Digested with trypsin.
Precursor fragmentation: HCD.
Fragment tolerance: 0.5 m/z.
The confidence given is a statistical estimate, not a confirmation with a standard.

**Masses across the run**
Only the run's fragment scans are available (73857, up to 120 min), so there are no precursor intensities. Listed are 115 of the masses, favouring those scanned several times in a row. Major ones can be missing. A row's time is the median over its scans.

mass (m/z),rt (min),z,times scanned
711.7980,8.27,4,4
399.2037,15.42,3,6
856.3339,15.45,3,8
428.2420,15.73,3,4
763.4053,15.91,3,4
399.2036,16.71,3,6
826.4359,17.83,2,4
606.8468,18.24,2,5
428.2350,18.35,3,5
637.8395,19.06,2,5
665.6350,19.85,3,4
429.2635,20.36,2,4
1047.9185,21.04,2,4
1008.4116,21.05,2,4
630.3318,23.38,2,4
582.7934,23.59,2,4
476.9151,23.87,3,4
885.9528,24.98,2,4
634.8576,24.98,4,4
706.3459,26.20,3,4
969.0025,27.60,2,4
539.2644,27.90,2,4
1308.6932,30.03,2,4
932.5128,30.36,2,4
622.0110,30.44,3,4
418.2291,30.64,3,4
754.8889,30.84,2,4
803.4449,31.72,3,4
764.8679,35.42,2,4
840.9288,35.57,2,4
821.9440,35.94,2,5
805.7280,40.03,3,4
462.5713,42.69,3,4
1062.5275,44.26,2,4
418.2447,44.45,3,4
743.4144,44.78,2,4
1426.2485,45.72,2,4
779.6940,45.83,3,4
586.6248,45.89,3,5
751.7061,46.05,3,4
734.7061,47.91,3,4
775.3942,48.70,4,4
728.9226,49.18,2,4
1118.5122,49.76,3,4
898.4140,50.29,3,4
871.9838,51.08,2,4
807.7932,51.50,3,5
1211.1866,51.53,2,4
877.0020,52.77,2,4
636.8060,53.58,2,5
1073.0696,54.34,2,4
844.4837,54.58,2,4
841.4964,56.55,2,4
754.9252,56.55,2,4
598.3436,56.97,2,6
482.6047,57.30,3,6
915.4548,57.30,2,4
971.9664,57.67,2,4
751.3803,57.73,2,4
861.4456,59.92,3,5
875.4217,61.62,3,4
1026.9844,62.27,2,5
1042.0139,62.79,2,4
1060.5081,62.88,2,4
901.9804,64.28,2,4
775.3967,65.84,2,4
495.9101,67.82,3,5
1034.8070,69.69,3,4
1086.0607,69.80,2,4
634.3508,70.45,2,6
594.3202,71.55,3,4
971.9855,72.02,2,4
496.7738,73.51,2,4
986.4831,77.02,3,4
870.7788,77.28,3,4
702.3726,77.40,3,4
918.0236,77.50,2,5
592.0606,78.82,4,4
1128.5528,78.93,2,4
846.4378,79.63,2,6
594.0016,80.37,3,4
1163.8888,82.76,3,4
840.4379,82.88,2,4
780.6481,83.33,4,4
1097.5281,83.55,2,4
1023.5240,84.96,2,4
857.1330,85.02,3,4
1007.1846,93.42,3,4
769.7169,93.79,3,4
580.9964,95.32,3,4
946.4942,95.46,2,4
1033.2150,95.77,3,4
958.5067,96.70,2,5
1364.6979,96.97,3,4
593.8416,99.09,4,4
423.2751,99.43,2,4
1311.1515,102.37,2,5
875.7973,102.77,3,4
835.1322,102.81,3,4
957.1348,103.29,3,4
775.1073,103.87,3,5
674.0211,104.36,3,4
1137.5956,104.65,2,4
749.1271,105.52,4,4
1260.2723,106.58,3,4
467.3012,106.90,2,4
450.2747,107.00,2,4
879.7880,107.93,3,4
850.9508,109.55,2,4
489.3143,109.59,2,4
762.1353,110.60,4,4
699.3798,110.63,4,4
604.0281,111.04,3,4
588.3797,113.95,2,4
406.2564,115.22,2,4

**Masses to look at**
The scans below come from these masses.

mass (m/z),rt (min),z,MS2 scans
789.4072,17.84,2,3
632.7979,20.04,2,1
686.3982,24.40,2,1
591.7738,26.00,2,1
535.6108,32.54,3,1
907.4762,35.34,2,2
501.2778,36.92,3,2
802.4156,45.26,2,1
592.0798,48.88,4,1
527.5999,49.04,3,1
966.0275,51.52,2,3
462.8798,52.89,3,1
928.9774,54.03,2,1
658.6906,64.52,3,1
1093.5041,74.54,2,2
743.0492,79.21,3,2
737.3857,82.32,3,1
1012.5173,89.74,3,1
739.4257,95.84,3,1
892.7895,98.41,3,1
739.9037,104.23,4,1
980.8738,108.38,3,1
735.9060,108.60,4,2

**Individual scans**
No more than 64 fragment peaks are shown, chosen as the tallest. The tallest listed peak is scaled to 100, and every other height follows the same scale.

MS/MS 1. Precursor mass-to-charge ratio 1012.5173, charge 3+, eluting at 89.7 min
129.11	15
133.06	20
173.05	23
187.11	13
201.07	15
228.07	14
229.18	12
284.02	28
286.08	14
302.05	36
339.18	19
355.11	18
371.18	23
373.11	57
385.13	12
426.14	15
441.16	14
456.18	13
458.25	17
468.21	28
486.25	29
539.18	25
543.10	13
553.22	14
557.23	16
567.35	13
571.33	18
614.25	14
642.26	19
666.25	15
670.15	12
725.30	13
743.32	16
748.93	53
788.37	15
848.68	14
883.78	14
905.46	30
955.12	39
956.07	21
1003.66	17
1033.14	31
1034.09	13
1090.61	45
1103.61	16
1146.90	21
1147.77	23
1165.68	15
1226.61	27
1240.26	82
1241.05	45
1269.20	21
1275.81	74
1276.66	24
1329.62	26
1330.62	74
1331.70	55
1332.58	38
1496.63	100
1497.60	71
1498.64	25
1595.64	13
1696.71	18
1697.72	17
Marked peaks:
mz,ion
129.11,y1-18
173.05,b2
187.11,b4(2+)
284.02,b3-18
302.05,b3
355.11,b4-18
373.11,b4
458.25,a5
468.21,b5-18
486.25,b5
539.18,b6-18
557.23,b6
571.33,y5-18
614.25,b7
670.15,y18(3+) or b14(2+)
725.30,b8-18
743.32,b8
748.93,y13(2+)
788.37,y7
848.68,y15(2+)
905.46,y16(2+)
955.12,y17(2+)
1033.14,y19(2+)
1090.61,y20(2+)
1146.90,y21(2+)
1226.61,b13
1240.26,y23(2+)
1275.81,y24(2+)
1496.63,y13
1497.60,y13 isotope
1595.64,y14
1696.71,y15
1697.72,y15 isotope
Possible identities: {"ATEALAGELDGVVITVPAYFDDAQRQGTK": 0.99}

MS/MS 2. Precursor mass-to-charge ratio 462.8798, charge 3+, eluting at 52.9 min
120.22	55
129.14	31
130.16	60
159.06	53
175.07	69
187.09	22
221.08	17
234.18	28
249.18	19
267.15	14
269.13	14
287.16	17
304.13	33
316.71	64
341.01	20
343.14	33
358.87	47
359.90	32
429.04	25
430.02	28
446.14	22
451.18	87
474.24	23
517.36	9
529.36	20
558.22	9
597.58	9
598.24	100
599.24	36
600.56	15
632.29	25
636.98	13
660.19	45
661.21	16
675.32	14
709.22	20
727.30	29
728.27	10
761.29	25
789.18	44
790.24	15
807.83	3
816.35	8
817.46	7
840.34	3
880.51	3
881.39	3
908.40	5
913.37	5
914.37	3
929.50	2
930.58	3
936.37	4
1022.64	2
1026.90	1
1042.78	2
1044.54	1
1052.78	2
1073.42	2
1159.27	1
Marked peaks:
mz,ion
120.22,Imm-F
159.06,Imm-W
175.07,y1
187.09,b2
287.16,y2-17
304.13,y2
343.14,b3
446.14,a4
451.18,y3
474.24,b4
598.24,y4
599.24,y4 isotope
600.56,y8(2+)
660.19,b5
661.21,b5 isotope
727.30,y5
728.27,y5 isotope
789.18,b6
790.24,b6 isotope
908.40,a7
913.37,y6
914.37,y6 isotope
936.37,b7
1044.54,y7
Possible identities: {"GERMWEFFER": 0.99}

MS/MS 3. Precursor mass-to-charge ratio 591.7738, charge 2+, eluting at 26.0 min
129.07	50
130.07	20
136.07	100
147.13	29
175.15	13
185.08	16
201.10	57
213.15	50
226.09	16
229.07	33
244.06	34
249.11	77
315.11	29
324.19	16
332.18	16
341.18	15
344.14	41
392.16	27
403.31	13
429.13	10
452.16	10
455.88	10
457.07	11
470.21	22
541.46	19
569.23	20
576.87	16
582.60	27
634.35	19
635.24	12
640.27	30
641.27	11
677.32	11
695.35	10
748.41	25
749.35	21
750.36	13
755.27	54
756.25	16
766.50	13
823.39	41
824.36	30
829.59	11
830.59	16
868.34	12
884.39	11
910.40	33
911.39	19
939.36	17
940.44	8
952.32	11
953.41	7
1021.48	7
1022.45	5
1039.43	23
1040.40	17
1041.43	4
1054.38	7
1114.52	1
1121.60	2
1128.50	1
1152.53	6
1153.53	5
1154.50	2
Marked peaks:
mz,ion
213.15,y2
226.09,b2-18
244.06,b2
315.11,b3
324.19,y3-17
341.18,y3
452.16,y4-18
470.21,y4
569.23,y5
582.60,parent-18(2+)
640.27,y6
641.27,y6 isotope
695.35,b7-18
755.27,y7
756.25,y7 isotope
868.34,y8
939.36,y9
940.44,y9 isotope
952.32,b9-18
1054.38,y10
Possible identities: {"QDAIDAVEQHG": 0.99}

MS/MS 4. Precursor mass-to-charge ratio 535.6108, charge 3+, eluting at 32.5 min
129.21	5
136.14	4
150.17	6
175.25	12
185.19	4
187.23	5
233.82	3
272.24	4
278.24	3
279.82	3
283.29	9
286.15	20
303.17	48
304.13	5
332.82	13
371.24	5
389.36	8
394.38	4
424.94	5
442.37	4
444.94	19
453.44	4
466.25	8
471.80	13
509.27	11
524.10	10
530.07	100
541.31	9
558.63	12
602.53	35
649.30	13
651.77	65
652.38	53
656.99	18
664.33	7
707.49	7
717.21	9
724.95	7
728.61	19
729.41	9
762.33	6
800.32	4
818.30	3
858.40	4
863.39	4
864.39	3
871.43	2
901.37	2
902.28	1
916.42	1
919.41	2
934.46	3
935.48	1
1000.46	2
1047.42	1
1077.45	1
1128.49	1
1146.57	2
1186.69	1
Marked peaks:
mz,ion
175.25,y1 or b1
279.82,y5(2+)
286.15,b2-17
303.17,b2
371.24,y3-17
394.38,y7(2+)
444.94,y8(2+)
509.27,y9(2+)
530.07,parent-18(3+)
541.31,y5-17
558.63,y5
602.53,y11(2+)
651.77,y12(2+)
717.21,b6
818.30,b7
919.41,b8
Possible identities: {"[+43.0058]-MQVSVETTQGLGRR": 0.80}

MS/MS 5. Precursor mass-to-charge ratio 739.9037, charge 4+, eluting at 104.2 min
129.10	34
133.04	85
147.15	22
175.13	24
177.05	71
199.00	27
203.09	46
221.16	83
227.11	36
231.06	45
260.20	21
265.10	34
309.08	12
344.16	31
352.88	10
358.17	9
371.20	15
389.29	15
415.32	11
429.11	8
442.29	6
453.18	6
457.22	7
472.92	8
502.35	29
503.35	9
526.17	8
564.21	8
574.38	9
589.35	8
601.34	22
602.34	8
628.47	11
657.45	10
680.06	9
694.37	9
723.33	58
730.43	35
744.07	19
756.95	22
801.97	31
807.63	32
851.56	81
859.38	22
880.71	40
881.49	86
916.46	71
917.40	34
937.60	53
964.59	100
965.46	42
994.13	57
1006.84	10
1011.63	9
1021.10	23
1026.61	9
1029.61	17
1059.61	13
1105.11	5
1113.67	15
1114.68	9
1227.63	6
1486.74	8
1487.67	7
Marked peaks:
mz,ion
129.10,y1-18
147.15,y1
199.00,b2-17
260.20,y2
371.20,y3-18
389.29,y3
442.29,b4
472.92,b8(2+)
502.35,y4
503.35,y4 isotope
589.35,b5
601.34,y5
602.34,y5 isotope
730.43,y6
801.97,b13(2+)
851.56,b14(2+)
859.38,y7
916.46,y8
917.40,y8 isotope
937.60,b24(3+)
964.59,b16(2+)
1006.84,y17(2+)
1011.63,y9-18
1021.10,b17(2+)
1029.61,y9
1105.11,b19-18(2+)
Possible identities: {"SKPEM[+15.9949]LIELFRIEVPEIGEEVIEIK": 0.99}

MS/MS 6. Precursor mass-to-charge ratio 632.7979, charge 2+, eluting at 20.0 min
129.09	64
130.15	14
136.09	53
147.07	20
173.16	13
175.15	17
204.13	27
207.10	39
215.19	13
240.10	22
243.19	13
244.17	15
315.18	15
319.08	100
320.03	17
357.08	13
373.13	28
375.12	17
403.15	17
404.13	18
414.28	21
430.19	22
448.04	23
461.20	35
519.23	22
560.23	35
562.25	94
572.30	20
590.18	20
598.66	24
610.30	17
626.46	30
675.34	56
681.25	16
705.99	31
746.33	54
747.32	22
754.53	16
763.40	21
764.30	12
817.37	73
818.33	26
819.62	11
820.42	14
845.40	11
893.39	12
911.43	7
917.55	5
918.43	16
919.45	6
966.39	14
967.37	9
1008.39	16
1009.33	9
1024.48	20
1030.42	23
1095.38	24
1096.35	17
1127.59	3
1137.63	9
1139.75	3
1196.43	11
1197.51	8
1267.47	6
Marked peaks:
mz,ion
129.09,b2
175.15,y1
244.17,b3
404.13,y3 or a5
461.20,y8(2+)
519.23,b6
560.23,y4
572.30,b7-18
590.18,b7
675.34,y5
746.33,y6
747.32,y6 isotope
Possible identities: {"GADTSSADRQTR": 0.99}

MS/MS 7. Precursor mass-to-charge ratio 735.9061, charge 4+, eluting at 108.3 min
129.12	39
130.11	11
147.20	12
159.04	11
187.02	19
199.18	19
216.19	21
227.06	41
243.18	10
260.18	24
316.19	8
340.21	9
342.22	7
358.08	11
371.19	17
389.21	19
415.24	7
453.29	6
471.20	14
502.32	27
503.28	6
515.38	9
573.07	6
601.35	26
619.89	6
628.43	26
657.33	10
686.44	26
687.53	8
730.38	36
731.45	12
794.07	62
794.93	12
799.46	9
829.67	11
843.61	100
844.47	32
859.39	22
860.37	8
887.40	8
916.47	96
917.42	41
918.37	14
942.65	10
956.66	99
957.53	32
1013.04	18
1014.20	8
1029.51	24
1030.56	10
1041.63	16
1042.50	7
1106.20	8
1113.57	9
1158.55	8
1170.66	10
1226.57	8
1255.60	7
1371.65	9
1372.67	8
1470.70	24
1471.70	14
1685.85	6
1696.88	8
Compared with scan 5, the neutral mass is about 15.99 Da lighter. Shared peaks include scan 5's y2, y3, y4, y5, y6, y7, y8 and y9. Shifted by that mass, divided by the ion's charge: that scan's b5 to 573.07, b13(2+) to 794.07, b14(2+) to 843.61, b16(2+) to 956.66, b17(2+) to 1013.04.
Marked peaks:
mz,ion
129.12,y1-18
147.20,y1
199.18,b2-17
216.19,b2
243.18,y2-17
260.18,y2
371.19,y3-18
389.21,y3
502.32,y4
503.28,y4 isotope
515.38,y9(2+)
573.07,b5
601.35,y5
686.44,b6
687.53,b6 isotope
730.38,y6
731.45,y6 isotope
794.07,b13(2+)
799.46,b7
843.61,b14(2+)
859.39,y7
860.37,y7 isotope
916.47,y8
917.42,y8 isotope
956.66,b16(2+)
1013.04,b17(2+)
1029.51,y9
1030.56,y9 isotope
1041.63,b9 or b18(2+)
1106.20,b19(2+)
1158.55,y10
1170.66,b20(2+) or b10-18
1255.60,y11
1685.85,b14
Possible identities: {"SKPEMLIELFRIEVPEIGEEVIEIK": 0.99}

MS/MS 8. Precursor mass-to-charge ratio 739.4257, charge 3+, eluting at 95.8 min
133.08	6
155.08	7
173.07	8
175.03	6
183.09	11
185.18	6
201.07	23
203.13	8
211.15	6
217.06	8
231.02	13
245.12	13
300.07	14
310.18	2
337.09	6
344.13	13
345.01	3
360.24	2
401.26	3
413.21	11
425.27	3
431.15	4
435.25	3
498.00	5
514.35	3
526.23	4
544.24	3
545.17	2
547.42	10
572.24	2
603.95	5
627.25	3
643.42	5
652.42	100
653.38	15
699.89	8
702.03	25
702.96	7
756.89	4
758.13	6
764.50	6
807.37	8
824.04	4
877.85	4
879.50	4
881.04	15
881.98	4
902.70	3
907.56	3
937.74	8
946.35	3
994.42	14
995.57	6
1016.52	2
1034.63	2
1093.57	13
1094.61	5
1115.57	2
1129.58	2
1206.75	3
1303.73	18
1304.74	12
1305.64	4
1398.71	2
Marked peaks:
mz,ion
175.03,y1
201.07,y3(2+) or b3(2+)
401.26,y3
514.35,y4
547.42,y9(2+)
603.95,y10(2+)
627.25,y5
652.42,y11(2+)
702.03,y12(2+)
764.50,y6
824.04,y14(2+)
879.50,y7
994.42,y8
995.57,y8 isotope
1093.57,y9
1094.61,y9 isotope
1206.75,y10
1303.73,y11
1304.74,y11 isotope
Possible identities: {"NREAVMIVPIVDDHLILIR": 0.99}

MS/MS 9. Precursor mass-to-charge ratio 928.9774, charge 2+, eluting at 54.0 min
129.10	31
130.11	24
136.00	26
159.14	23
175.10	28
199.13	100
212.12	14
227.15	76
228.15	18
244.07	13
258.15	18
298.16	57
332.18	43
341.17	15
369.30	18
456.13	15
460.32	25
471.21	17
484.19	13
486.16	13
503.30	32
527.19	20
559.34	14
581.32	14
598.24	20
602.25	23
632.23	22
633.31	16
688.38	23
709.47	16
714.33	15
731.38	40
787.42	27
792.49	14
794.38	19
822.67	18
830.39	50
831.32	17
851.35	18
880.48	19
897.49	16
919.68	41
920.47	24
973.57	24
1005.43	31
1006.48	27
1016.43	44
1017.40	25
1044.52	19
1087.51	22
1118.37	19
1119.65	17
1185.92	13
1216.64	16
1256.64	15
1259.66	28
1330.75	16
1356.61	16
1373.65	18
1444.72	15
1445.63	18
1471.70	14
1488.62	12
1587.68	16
Marked peaks:
mz,ion
129.10,y1-18
159.14,Imm-W
199.13,a2
227.15,b2
258.15,y2-17
298.16,b3
332.18,y3
341.17,a4
369.30,b4
484.19,b5
486.16,y4-17
503.30,y4
581.32,b6-17
598.24,b6
602.25,y5
714.33,y6-17
731.38,y6
830.39,y7
831.32,y7 isotope
919.68,parent-18(2+)
1016.43,y8
1017.40,y8 isotope
1087.51,y9
1259.66,y11
1356.61,y12-17
1373.65,y12
1488.62,y13
Possible identities: {"IIAADNGDAWVEVK[+43.0058]GQK": 0.90}

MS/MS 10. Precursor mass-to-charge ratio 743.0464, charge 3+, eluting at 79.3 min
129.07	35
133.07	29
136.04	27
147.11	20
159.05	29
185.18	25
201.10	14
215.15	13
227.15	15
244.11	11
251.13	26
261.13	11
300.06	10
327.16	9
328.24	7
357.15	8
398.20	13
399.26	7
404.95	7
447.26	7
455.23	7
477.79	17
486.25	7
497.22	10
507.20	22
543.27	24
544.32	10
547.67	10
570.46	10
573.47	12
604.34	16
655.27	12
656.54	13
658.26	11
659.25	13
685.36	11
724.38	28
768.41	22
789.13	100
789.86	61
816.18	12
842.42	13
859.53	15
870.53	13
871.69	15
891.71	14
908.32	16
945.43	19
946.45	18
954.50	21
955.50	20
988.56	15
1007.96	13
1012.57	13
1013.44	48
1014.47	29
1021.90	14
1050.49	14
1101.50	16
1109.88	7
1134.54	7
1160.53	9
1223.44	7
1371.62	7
Marked peaks:
mz,ion
136.04,Imm-Y
159.05,Imm-W
251.13,b2
477.79,b7(2+)
486.25,y4
507.20,y9(2+)
543.27,y5
544.32,y5 isotope
655.27,b5
656.54,b10(2+)
658.26,y6
768.41,b6
871.69,b14(2+)
954.50,b7
1013.44,y9
1014.47,y9 isotope
1050.49,b8-17
1160.53,y10
Possible identities: {"LHLYQIWIM[+15.9949]PEEN[+0.9840]GITPR": 0.90}

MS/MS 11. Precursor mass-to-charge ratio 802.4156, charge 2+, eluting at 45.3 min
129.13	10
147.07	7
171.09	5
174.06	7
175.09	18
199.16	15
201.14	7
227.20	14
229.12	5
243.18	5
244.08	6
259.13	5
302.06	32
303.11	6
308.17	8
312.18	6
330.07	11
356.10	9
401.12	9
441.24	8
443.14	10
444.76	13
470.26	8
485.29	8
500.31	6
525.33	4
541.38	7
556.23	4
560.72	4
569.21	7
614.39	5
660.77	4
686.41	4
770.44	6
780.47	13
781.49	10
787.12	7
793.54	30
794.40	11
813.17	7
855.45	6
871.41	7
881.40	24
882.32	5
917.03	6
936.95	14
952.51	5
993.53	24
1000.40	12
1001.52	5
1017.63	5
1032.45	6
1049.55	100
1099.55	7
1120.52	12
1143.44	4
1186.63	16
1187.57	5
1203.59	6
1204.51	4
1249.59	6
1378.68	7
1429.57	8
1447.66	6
Marked peaks:
mz,ion
174.06,b1
175.09,y1
302.06,b2
401.12,b3
444.76,y8(2+)
470.26,b4-18
541.38,y5-17
569.21,b5-18
686.41,y6
770.44,y7-17
793.54,parent-18(2+)
871.41,y8-17
1000.40,y9-17
1001.52,y9-17 isotope
1017.63,y9
1099.55,y10-17
1186.63,y11-17
1187.57,y11-17 isotope
1203.59,y11
1204.51,y11 isotope
1429.57,b13
Possible identities: {"[+42.0106]-MQVSVETTQGLGRR": 0.99}

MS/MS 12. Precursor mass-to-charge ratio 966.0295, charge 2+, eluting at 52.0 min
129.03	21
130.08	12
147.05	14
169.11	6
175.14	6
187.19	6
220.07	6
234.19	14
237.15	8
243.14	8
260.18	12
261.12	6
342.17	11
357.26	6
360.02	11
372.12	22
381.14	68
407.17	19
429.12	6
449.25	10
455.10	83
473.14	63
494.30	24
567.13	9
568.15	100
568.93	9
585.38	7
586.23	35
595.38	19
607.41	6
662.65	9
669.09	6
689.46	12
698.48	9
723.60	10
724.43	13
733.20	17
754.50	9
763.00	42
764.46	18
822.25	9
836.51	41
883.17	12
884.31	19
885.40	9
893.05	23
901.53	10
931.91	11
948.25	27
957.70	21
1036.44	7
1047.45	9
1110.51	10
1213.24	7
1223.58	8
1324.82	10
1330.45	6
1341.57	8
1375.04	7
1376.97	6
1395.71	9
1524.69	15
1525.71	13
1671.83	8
Marked peaks:
mz,ion
129.03,y1-18
147.05,y1
243.14,y2-17
260.18,y2
357.26,b3
407.17,y3
607.41,y5
698.48,b12(2+)
723.60,y12(2+)
763.00,b13(2+)
836.51,b14(2+)
884.31,b7
885.40,b7 isotope
893.05,b15(2+) or y15-18(2+)
1047.45,y9
1110.51,b9
1223.58,b10
1324.82,b11
1395.71,b12
1524.69,b13
1525.71,b13 isotope
1671.83,b14
Possible identities: {"KVEERELPELTAEFIK": 0.99}

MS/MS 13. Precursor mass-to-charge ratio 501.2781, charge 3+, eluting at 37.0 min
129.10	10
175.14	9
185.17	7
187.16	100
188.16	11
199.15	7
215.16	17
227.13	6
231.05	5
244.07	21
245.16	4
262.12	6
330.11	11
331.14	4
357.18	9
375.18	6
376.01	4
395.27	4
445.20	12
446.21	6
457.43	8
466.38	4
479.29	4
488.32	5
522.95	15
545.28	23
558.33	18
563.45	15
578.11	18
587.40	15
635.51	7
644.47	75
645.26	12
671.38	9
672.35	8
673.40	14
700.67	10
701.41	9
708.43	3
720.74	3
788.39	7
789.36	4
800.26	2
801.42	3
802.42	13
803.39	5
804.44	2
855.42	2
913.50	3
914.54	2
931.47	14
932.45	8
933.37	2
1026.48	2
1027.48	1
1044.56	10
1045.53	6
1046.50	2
Marked peaks:
mz,ion
175.14,y1
187.16,a2
215.16,b2
244.07,y2-18
262.12,y2
330.11,b3
357.18,y3-18
375.18,y3
457.43,y8-18(2+)
466.38,y8(2+)
479.29,b8(2+)
488.32,y4
522.95,y9(2+)
545.28,y5
644.47,y11(2+)
673.40,y6
700.67,y12(2+)
802.42,y7
803.39,y7 isotope
913.50,y8-18
914.54,y8-18 isotope
931.47,y8
932.45,y8 isotope
1044.56,y9
1045.53,y9 isotope
Possible identities: {"TLDQLEEKGLISR": 0.99}

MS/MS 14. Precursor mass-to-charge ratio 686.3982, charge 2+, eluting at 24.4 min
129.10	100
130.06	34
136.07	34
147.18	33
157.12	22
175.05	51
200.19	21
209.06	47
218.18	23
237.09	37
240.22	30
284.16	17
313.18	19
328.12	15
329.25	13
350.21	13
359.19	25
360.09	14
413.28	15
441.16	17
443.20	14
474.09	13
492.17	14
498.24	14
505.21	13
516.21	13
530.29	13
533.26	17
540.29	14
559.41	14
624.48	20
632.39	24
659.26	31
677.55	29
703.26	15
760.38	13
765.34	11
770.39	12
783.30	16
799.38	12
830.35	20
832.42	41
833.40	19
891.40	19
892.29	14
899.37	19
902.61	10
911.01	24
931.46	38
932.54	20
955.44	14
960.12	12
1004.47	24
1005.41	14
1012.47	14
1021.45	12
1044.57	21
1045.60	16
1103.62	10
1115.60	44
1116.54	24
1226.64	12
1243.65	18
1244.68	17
Marked peaks:
mz,ion
129.10,y1-18
147.18,y1
200.19,y2-18
218.18,y2
328.12,b3
413.28,a4
441.16,b4
516.21,y5-17
533.26,y5
540.29,b5
632.39,y6
677.55,parent-18(2+)
832.42,y8
833.40,y8 isotope
931.46,y9
932.54,y9 isotope
1044.57,y10
1045.60,y10 isotope
1115.60,y11
1116.54,y11 isotope
1226.64,y12-17
1243.65,y12
1244.68,y12 isotope
Possible identities: {"KQAIVAEVSEVAK": 0.99}

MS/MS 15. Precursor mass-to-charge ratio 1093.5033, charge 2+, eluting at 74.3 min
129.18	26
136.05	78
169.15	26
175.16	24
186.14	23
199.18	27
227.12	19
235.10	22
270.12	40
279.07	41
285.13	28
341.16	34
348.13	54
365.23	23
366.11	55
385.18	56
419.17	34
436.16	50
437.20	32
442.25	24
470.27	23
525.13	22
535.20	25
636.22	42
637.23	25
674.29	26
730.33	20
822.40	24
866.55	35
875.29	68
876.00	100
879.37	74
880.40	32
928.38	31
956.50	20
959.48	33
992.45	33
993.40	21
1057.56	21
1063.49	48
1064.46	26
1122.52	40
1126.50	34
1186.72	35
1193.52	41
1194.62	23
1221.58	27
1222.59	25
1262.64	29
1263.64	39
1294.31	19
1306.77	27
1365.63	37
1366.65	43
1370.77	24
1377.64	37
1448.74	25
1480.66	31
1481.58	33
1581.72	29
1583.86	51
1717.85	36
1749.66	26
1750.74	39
Marked peaks: -
Possible identities: no peptide assigned

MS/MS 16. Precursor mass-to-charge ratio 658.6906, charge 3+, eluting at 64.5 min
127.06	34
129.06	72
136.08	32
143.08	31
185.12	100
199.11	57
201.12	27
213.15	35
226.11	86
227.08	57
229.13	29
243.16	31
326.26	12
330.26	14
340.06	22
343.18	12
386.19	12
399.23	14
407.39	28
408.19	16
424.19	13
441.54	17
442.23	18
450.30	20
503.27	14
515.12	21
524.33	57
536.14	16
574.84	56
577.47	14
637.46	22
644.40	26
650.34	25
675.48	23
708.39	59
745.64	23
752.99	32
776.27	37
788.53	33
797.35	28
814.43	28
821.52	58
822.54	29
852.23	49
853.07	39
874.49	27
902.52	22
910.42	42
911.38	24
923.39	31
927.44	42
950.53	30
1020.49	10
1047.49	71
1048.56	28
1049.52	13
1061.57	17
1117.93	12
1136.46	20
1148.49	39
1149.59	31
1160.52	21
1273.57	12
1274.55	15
Against scan 12, this peptide measures about 43.01 Da heavier. Recurring here: scan 12's y3 and y9. Moved by the same mass: scan 12's b7 to 927.44.
Marked peaks:
mz,ion
129.06,y1-18
136.08,b2(2+)
243.16,a2
343.18,b5(2+)
407.39,y3
524.33,y9(2+)
536.14,y4
577.47,b9(2+)
675.48,b11-18(2+)
708.39,y6
797.35,b6-17
814.43,b6
821.52,y7
822.54,y7 isotope
852.23,y14(2+)
927.44,b7
950.53,y8
1047.49,y9
1048.56,y9 isotope
1160.52,y10
Possible identities: {"K[+43.0058]VEERELPELTAEFIK": 0.75, "[+43.0058]-KVEERELPELTAEFIK": 0.05}

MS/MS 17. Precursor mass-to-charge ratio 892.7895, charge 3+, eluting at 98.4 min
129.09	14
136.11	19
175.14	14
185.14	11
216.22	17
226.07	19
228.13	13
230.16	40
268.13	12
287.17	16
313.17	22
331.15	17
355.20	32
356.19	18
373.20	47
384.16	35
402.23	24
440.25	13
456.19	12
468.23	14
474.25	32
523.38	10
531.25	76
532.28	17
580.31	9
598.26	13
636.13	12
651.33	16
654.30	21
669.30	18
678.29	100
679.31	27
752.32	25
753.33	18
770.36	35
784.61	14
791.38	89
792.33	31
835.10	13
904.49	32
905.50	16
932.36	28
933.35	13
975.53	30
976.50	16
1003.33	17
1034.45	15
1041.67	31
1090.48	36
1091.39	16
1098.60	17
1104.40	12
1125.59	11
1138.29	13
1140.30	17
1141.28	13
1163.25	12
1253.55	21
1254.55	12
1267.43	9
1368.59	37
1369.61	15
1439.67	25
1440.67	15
Marked peaks:
mz,ion
136.11,Imm-Y
175.14,y1
230.16,b2
313.17,b3-18
331.15,b3
355.20,y3-18
373.20,y3
384.16,b4-18
402.23,b4
456.19,y4-18
474.25,y4
531.25,y5
532.28,y5 isotope
580.31,b6-18
598.26,b6
651.33,b7-18
669.30,b7
678.29,y6
679.31,y6 isotope
752.32,b8-18
770.36,b8
791.38,y7
792.33,y7 isotope
904.49,y8
975.53,y9
976.50,y9 isotope
1090.48,y10
1091.39,y10 isotope
1138.29,y21(2+)
1253.55,y11
1254.55,y11 isotope
1368.59,y12
1369.61,y12 isotope
1439.67,y13
1440.67,y13 isotope
Possible identities: {"TQTAPVATPQELAN[+0.9840]YDAIIFGTPTR": 0.85, "TQTAPVATPQ[+0.9840]ELANYDAIIFGTPTR": 0.10}

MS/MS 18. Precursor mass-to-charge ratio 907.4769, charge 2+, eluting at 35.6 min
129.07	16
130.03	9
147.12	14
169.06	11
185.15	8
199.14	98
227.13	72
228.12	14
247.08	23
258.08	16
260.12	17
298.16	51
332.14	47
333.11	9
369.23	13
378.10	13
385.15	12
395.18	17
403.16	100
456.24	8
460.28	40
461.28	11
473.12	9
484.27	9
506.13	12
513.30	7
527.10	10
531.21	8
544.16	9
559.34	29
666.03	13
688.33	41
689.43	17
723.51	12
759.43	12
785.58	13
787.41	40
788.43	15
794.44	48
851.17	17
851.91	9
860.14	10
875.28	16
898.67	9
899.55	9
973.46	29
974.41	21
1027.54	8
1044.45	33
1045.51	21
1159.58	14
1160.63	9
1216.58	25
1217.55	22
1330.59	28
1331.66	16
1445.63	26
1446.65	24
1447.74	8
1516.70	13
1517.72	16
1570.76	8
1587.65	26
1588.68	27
Relative to scan 9, the neutral mass is about 43.00 Da lighter. The peaks in common include that scan's b2, b3, b4, b5 and y3. Moved by the same mass: scan 9's y4 to 460.28, y5 to 559.34, y6 to 688.33, y7 to 787.41, y8 to 973.46.
Marked peaks:
mz,ion
129.07,y1-18
147.12,y1
199.14,a2
227.13,b2
258.08,y2-17
298.16,b3
332.14,y3
369.23,b4
456.24,a5
460.28,y4
461.28,y4 isotope
484.27,b5
559.34,y5
666.03,y12(2+)
688.33,y6
689.43,y6 isotope
723.51,y13(2+)
787.41,y7
788.43,y7 isotope
794.44,y15(2+)
851.17,y16(2+)
898.67,parent-18(2+)
973.46,y8
974.41,y8 isotope
1027.54,y9-17 or b10
1044.45,y9
1045.51,y9 isotope
1159.58,y10
1160.63,y10 isotope
1216.58,y11
1217.55,y11 isotope
1330.59,y12
1331.66,y12 isotope
1445.63,y13
1446.65,y13 isotope
1516.70,y14
1570.76,y15-17
1587.65,y15
1588.68,y15 isotope
Possible identities: {"IIAADNGDAWVEVKGQK": 0.99}

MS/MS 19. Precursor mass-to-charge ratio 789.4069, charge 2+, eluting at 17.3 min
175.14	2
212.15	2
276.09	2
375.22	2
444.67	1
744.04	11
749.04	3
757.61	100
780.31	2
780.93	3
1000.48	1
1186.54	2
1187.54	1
Relative to scan 11, this peptide measures about 26.02 Da lighter. The peaks in common include that scan's y1. Moved by the same mass: scan 11's b2 to 276.09, b3 to 375.22.
Marked peaks:
mz,ion
175.14,y1
276.09,b2
375.22,b3
780.31,parent-18(2+)
1000.48,y9-17
1186.54,y11-17
1187.54,y11-17 isotope
Possible identities: {"M[+15.9949]QVSVETTQGLGRR": 0.90}

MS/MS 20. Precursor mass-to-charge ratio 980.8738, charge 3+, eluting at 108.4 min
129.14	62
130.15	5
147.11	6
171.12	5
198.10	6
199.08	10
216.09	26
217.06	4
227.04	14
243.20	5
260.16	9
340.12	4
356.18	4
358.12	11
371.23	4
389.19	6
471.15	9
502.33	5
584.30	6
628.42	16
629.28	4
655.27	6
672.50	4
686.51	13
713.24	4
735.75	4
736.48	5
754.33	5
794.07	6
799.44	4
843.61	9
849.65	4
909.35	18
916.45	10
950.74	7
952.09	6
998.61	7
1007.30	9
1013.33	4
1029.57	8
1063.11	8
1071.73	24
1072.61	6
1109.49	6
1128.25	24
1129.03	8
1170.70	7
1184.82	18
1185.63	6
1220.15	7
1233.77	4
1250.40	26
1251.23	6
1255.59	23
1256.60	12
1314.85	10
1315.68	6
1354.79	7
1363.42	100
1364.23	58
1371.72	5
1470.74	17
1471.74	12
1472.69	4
The same neutral mass as scan 7, in a different charge state and at about the same time. Recurring here: scan 7's b14(2+), y1, y2, y3, y4, y8, y9 and y11.
Marked peaks:
mz,ion
129.14,y1-18
147.11,y1
198.10,b2-18
199.08,b2-17
216.09,b2
243.20,y2-17
260.16,y2
371.23,y3-18
389.19,y3
502.33,y4
584.30,y5-17
628.42,y11(2+)
686.51,b6
794.07,b13(2+)
799.44,b7
843.61,b14(2+)
909.35,y23(3+)
916.45,y8
950.74,y16(2+)
1007.30,y17(2+)
1029.57,y9
1071.73,y18(2+)
1128.25,y19(2+)
1184.82,y20(2+)
1220.15,b21(2+)
1250.40,y21(2+)
1255.59,y11
1256.60,y11 isotope
1314.85,y22(2+)
1354.79,y12
1363.42,y23(2+)
Possible identities: {"SKPEMLIELFRIEVPEIGEEVIEIK": 0.99}

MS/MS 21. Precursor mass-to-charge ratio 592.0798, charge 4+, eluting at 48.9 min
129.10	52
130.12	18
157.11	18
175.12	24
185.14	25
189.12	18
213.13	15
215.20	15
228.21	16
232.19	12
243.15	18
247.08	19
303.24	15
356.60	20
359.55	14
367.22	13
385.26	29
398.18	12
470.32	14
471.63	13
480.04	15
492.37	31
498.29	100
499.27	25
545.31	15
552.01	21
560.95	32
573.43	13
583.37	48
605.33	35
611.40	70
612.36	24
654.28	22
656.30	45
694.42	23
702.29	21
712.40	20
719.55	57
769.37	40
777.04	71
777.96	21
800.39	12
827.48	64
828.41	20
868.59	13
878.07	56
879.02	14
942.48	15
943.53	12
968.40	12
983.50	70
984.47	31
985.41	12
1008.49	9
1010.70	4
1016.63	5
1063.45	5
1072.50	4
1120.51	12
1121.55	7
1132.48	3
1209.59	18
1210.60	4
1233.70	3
Marked peaks:
mz,ion
129.10,a1
157.11,y1-18
175.12,y1
228.21,a2
367.22,b3-18
385.26,b3
470.32,a4
480.04,y12(3+)
492.37,y8(2+)
498.29,b4
499.27,b4 isotope
545.31,y4
552.01,y14(3+) or y9-18(2+)
560.95,y9(2+)
583.37,a5
611.40,b5
612.36,b5 isotope
694.42,b6-18
712.40,b6
719.55,y12(2+)
777.04,y13(2+)
827.48,y14(2+)
868.59,y7-18
878.07,y15(2+)
983.50,y8
984.47,y8 isotope
1120.51,y9
1121.55,y9 isotope
1132.48,b10
1233.70,y10
Possible identities: {"RVELITTDGFLHPNQVLKER": 0.99}

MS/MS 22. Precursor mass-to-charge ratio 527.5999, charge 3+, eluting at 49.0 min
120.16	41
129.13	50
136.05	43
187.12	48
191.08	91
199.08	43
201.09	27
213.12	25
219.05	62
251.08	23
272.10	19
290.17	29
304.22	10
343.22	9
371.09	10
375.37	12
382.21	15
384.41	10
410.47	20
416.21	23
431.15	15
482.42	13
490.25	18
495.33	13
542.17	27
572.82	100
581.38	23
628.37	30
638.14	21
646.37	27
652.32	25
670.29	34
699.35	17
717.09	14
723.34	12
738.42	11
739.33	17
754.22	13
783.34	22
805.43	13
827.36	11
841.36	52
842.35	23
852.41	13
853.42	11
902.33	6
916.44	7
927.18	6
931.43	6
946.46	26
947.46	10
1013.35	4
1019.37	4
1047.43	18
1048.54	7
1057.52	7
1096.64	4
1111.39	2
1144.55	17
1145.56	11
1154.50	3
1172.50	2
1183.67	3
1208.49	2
Marked peaks:
mz,ion
120.16,Imm-F
136.05,Imm-Y
191.08,a2
201.09,b2-18
219.05,b2
272.10,b3-18
290.17,b3
304.22,y2
382.21,y9(3+)
542.17,y4
572.82,y9(2+)
646.37,y10(2+)
652.32,y5-18
670.29,y5
783.34,y6
946.46,y7
947.46,y7 isotope
1047.43,y8
1048.54,y8 isotope
1144.55,y9
1145.56,y9 isotope
Possible identities: {"AFAFPTYLQTHER": 0.99}

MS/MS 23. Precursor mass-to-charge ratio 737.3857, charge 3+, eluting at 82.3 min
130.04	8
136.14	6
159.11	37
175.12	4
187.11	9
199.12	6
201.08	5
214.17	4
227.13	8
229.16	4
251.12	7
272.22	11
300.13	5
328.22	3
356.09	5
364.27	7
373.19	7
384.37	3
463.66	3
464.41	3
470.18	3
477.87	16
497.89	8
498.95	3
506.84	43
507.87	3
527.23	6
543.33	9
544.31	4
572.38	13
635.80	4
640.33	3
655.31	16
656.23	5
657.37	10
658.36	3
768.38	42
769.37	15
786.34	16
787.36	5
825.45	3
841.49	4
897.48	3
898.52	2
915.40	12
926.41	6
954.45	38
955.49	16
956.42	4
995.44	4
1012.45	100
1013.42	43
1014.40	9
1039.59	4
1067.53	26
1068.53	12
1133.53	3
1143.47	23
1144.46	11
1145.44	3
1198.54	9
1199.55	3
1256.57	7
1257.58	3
Compared with scan 10, the neutral mass is about 16.98 Da lighter. The peaks in common include scan 10's b2, b5, b6, b7, b7(2+), y5 and y9(2+). Shifted by that mass: scan 10's y10 to 1143.47.
Marked peaks:
mz,ion
136.14,Imm-Y
159.11,Imm-W
175.12,y1
187.11,y3(2+)
251.12,b2
272.22,y2 or y5(2+)
328.22,b5(2+)
356.09,y3-17
364.27,b3
373.19,y3
477.87,b7(2+)
497.89,y9-18(2+)
506.84,y9(2+)
527.23,b4
543.33,y5
544.31,y5 isotope
572.38,y10(2+)
640.33,y6-17
655.31,b5
656.23,b5 isotope
657.37,y6
658.36,y6 isotope
768.38,b6
786.34,y7
787.36,y7 isotope
825.45,b13-18(2+)
897.48,y8-18
915.40,y8
954.45,b7
955.49,b7 isotope
995.44,y9-17
1012.45,y9
1013.42,y9 isotope
1039.59,a8
1067.53,b8
1068.53,b8 isotope
1143.47,y10
1144.46,y10 isotope
1198.54,b9
1199.55,b9 isotope
1256.57,y11
1257.58,y11 isotope
Possible identities: {"LHLYQIWIMPEENGITPR": 0.99}

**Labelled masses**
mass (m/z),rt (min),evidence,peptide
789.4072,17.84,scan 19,M[+15.9949]QVSVETTQGLGRR
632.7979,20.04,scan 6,GADTSSADRQTR
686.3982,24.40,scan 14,KQAIVAEVSEVAK
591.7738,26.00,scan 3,QDAIDAVEQHG
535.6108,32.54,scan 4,[+43.0058]-MQVSVETTQGLGRR (uncertain)
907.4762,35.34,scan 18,IIAADNGDAWVEVKGQK
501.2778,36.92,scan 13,TLDQLEEKGLISR
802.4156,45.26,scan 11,[+42.0106]-MQVSVETTQGLGRR
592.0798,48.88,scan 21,RVELITTDGFLHPNQVLKER
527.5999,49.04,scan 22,AFAFPTYLQTHER
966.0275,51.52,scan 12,KVEERELPELTAEFIK
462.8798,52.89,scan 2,GERMWEFFER
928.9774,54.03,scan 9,IIAADNGDAWVEVK[+43.0058]GQK
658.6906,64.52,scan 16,K[+43.0058]VEERELPELTAEFIK (uncertain)
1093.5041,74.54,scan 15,unlabelled
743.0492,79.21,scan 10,LHLYQIWIM[+15.9949]PEEN[+0.9840]GITPR
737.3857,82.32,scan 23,LHLYQIWIMPEENGITPR
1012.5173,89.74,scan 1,ATEALAGELDGVVITVPAYFDDAQRQGTK
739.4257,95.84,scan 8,NREAVMIVPIVDDHLILIR
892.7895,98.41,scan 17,TQTAPVATPQELAN[+0.9840]YDAIIFGTPTR (site uncertain)
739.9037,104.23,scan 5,SKPEM[+15.9949]LIELFRIEVPEIGEEVIEIK
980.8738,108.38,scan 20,SKPEMLIELFRIEVPEIGEEVIEIK
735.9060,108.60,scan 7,SKPEMLIELFRIEVPEIGEEVIEIK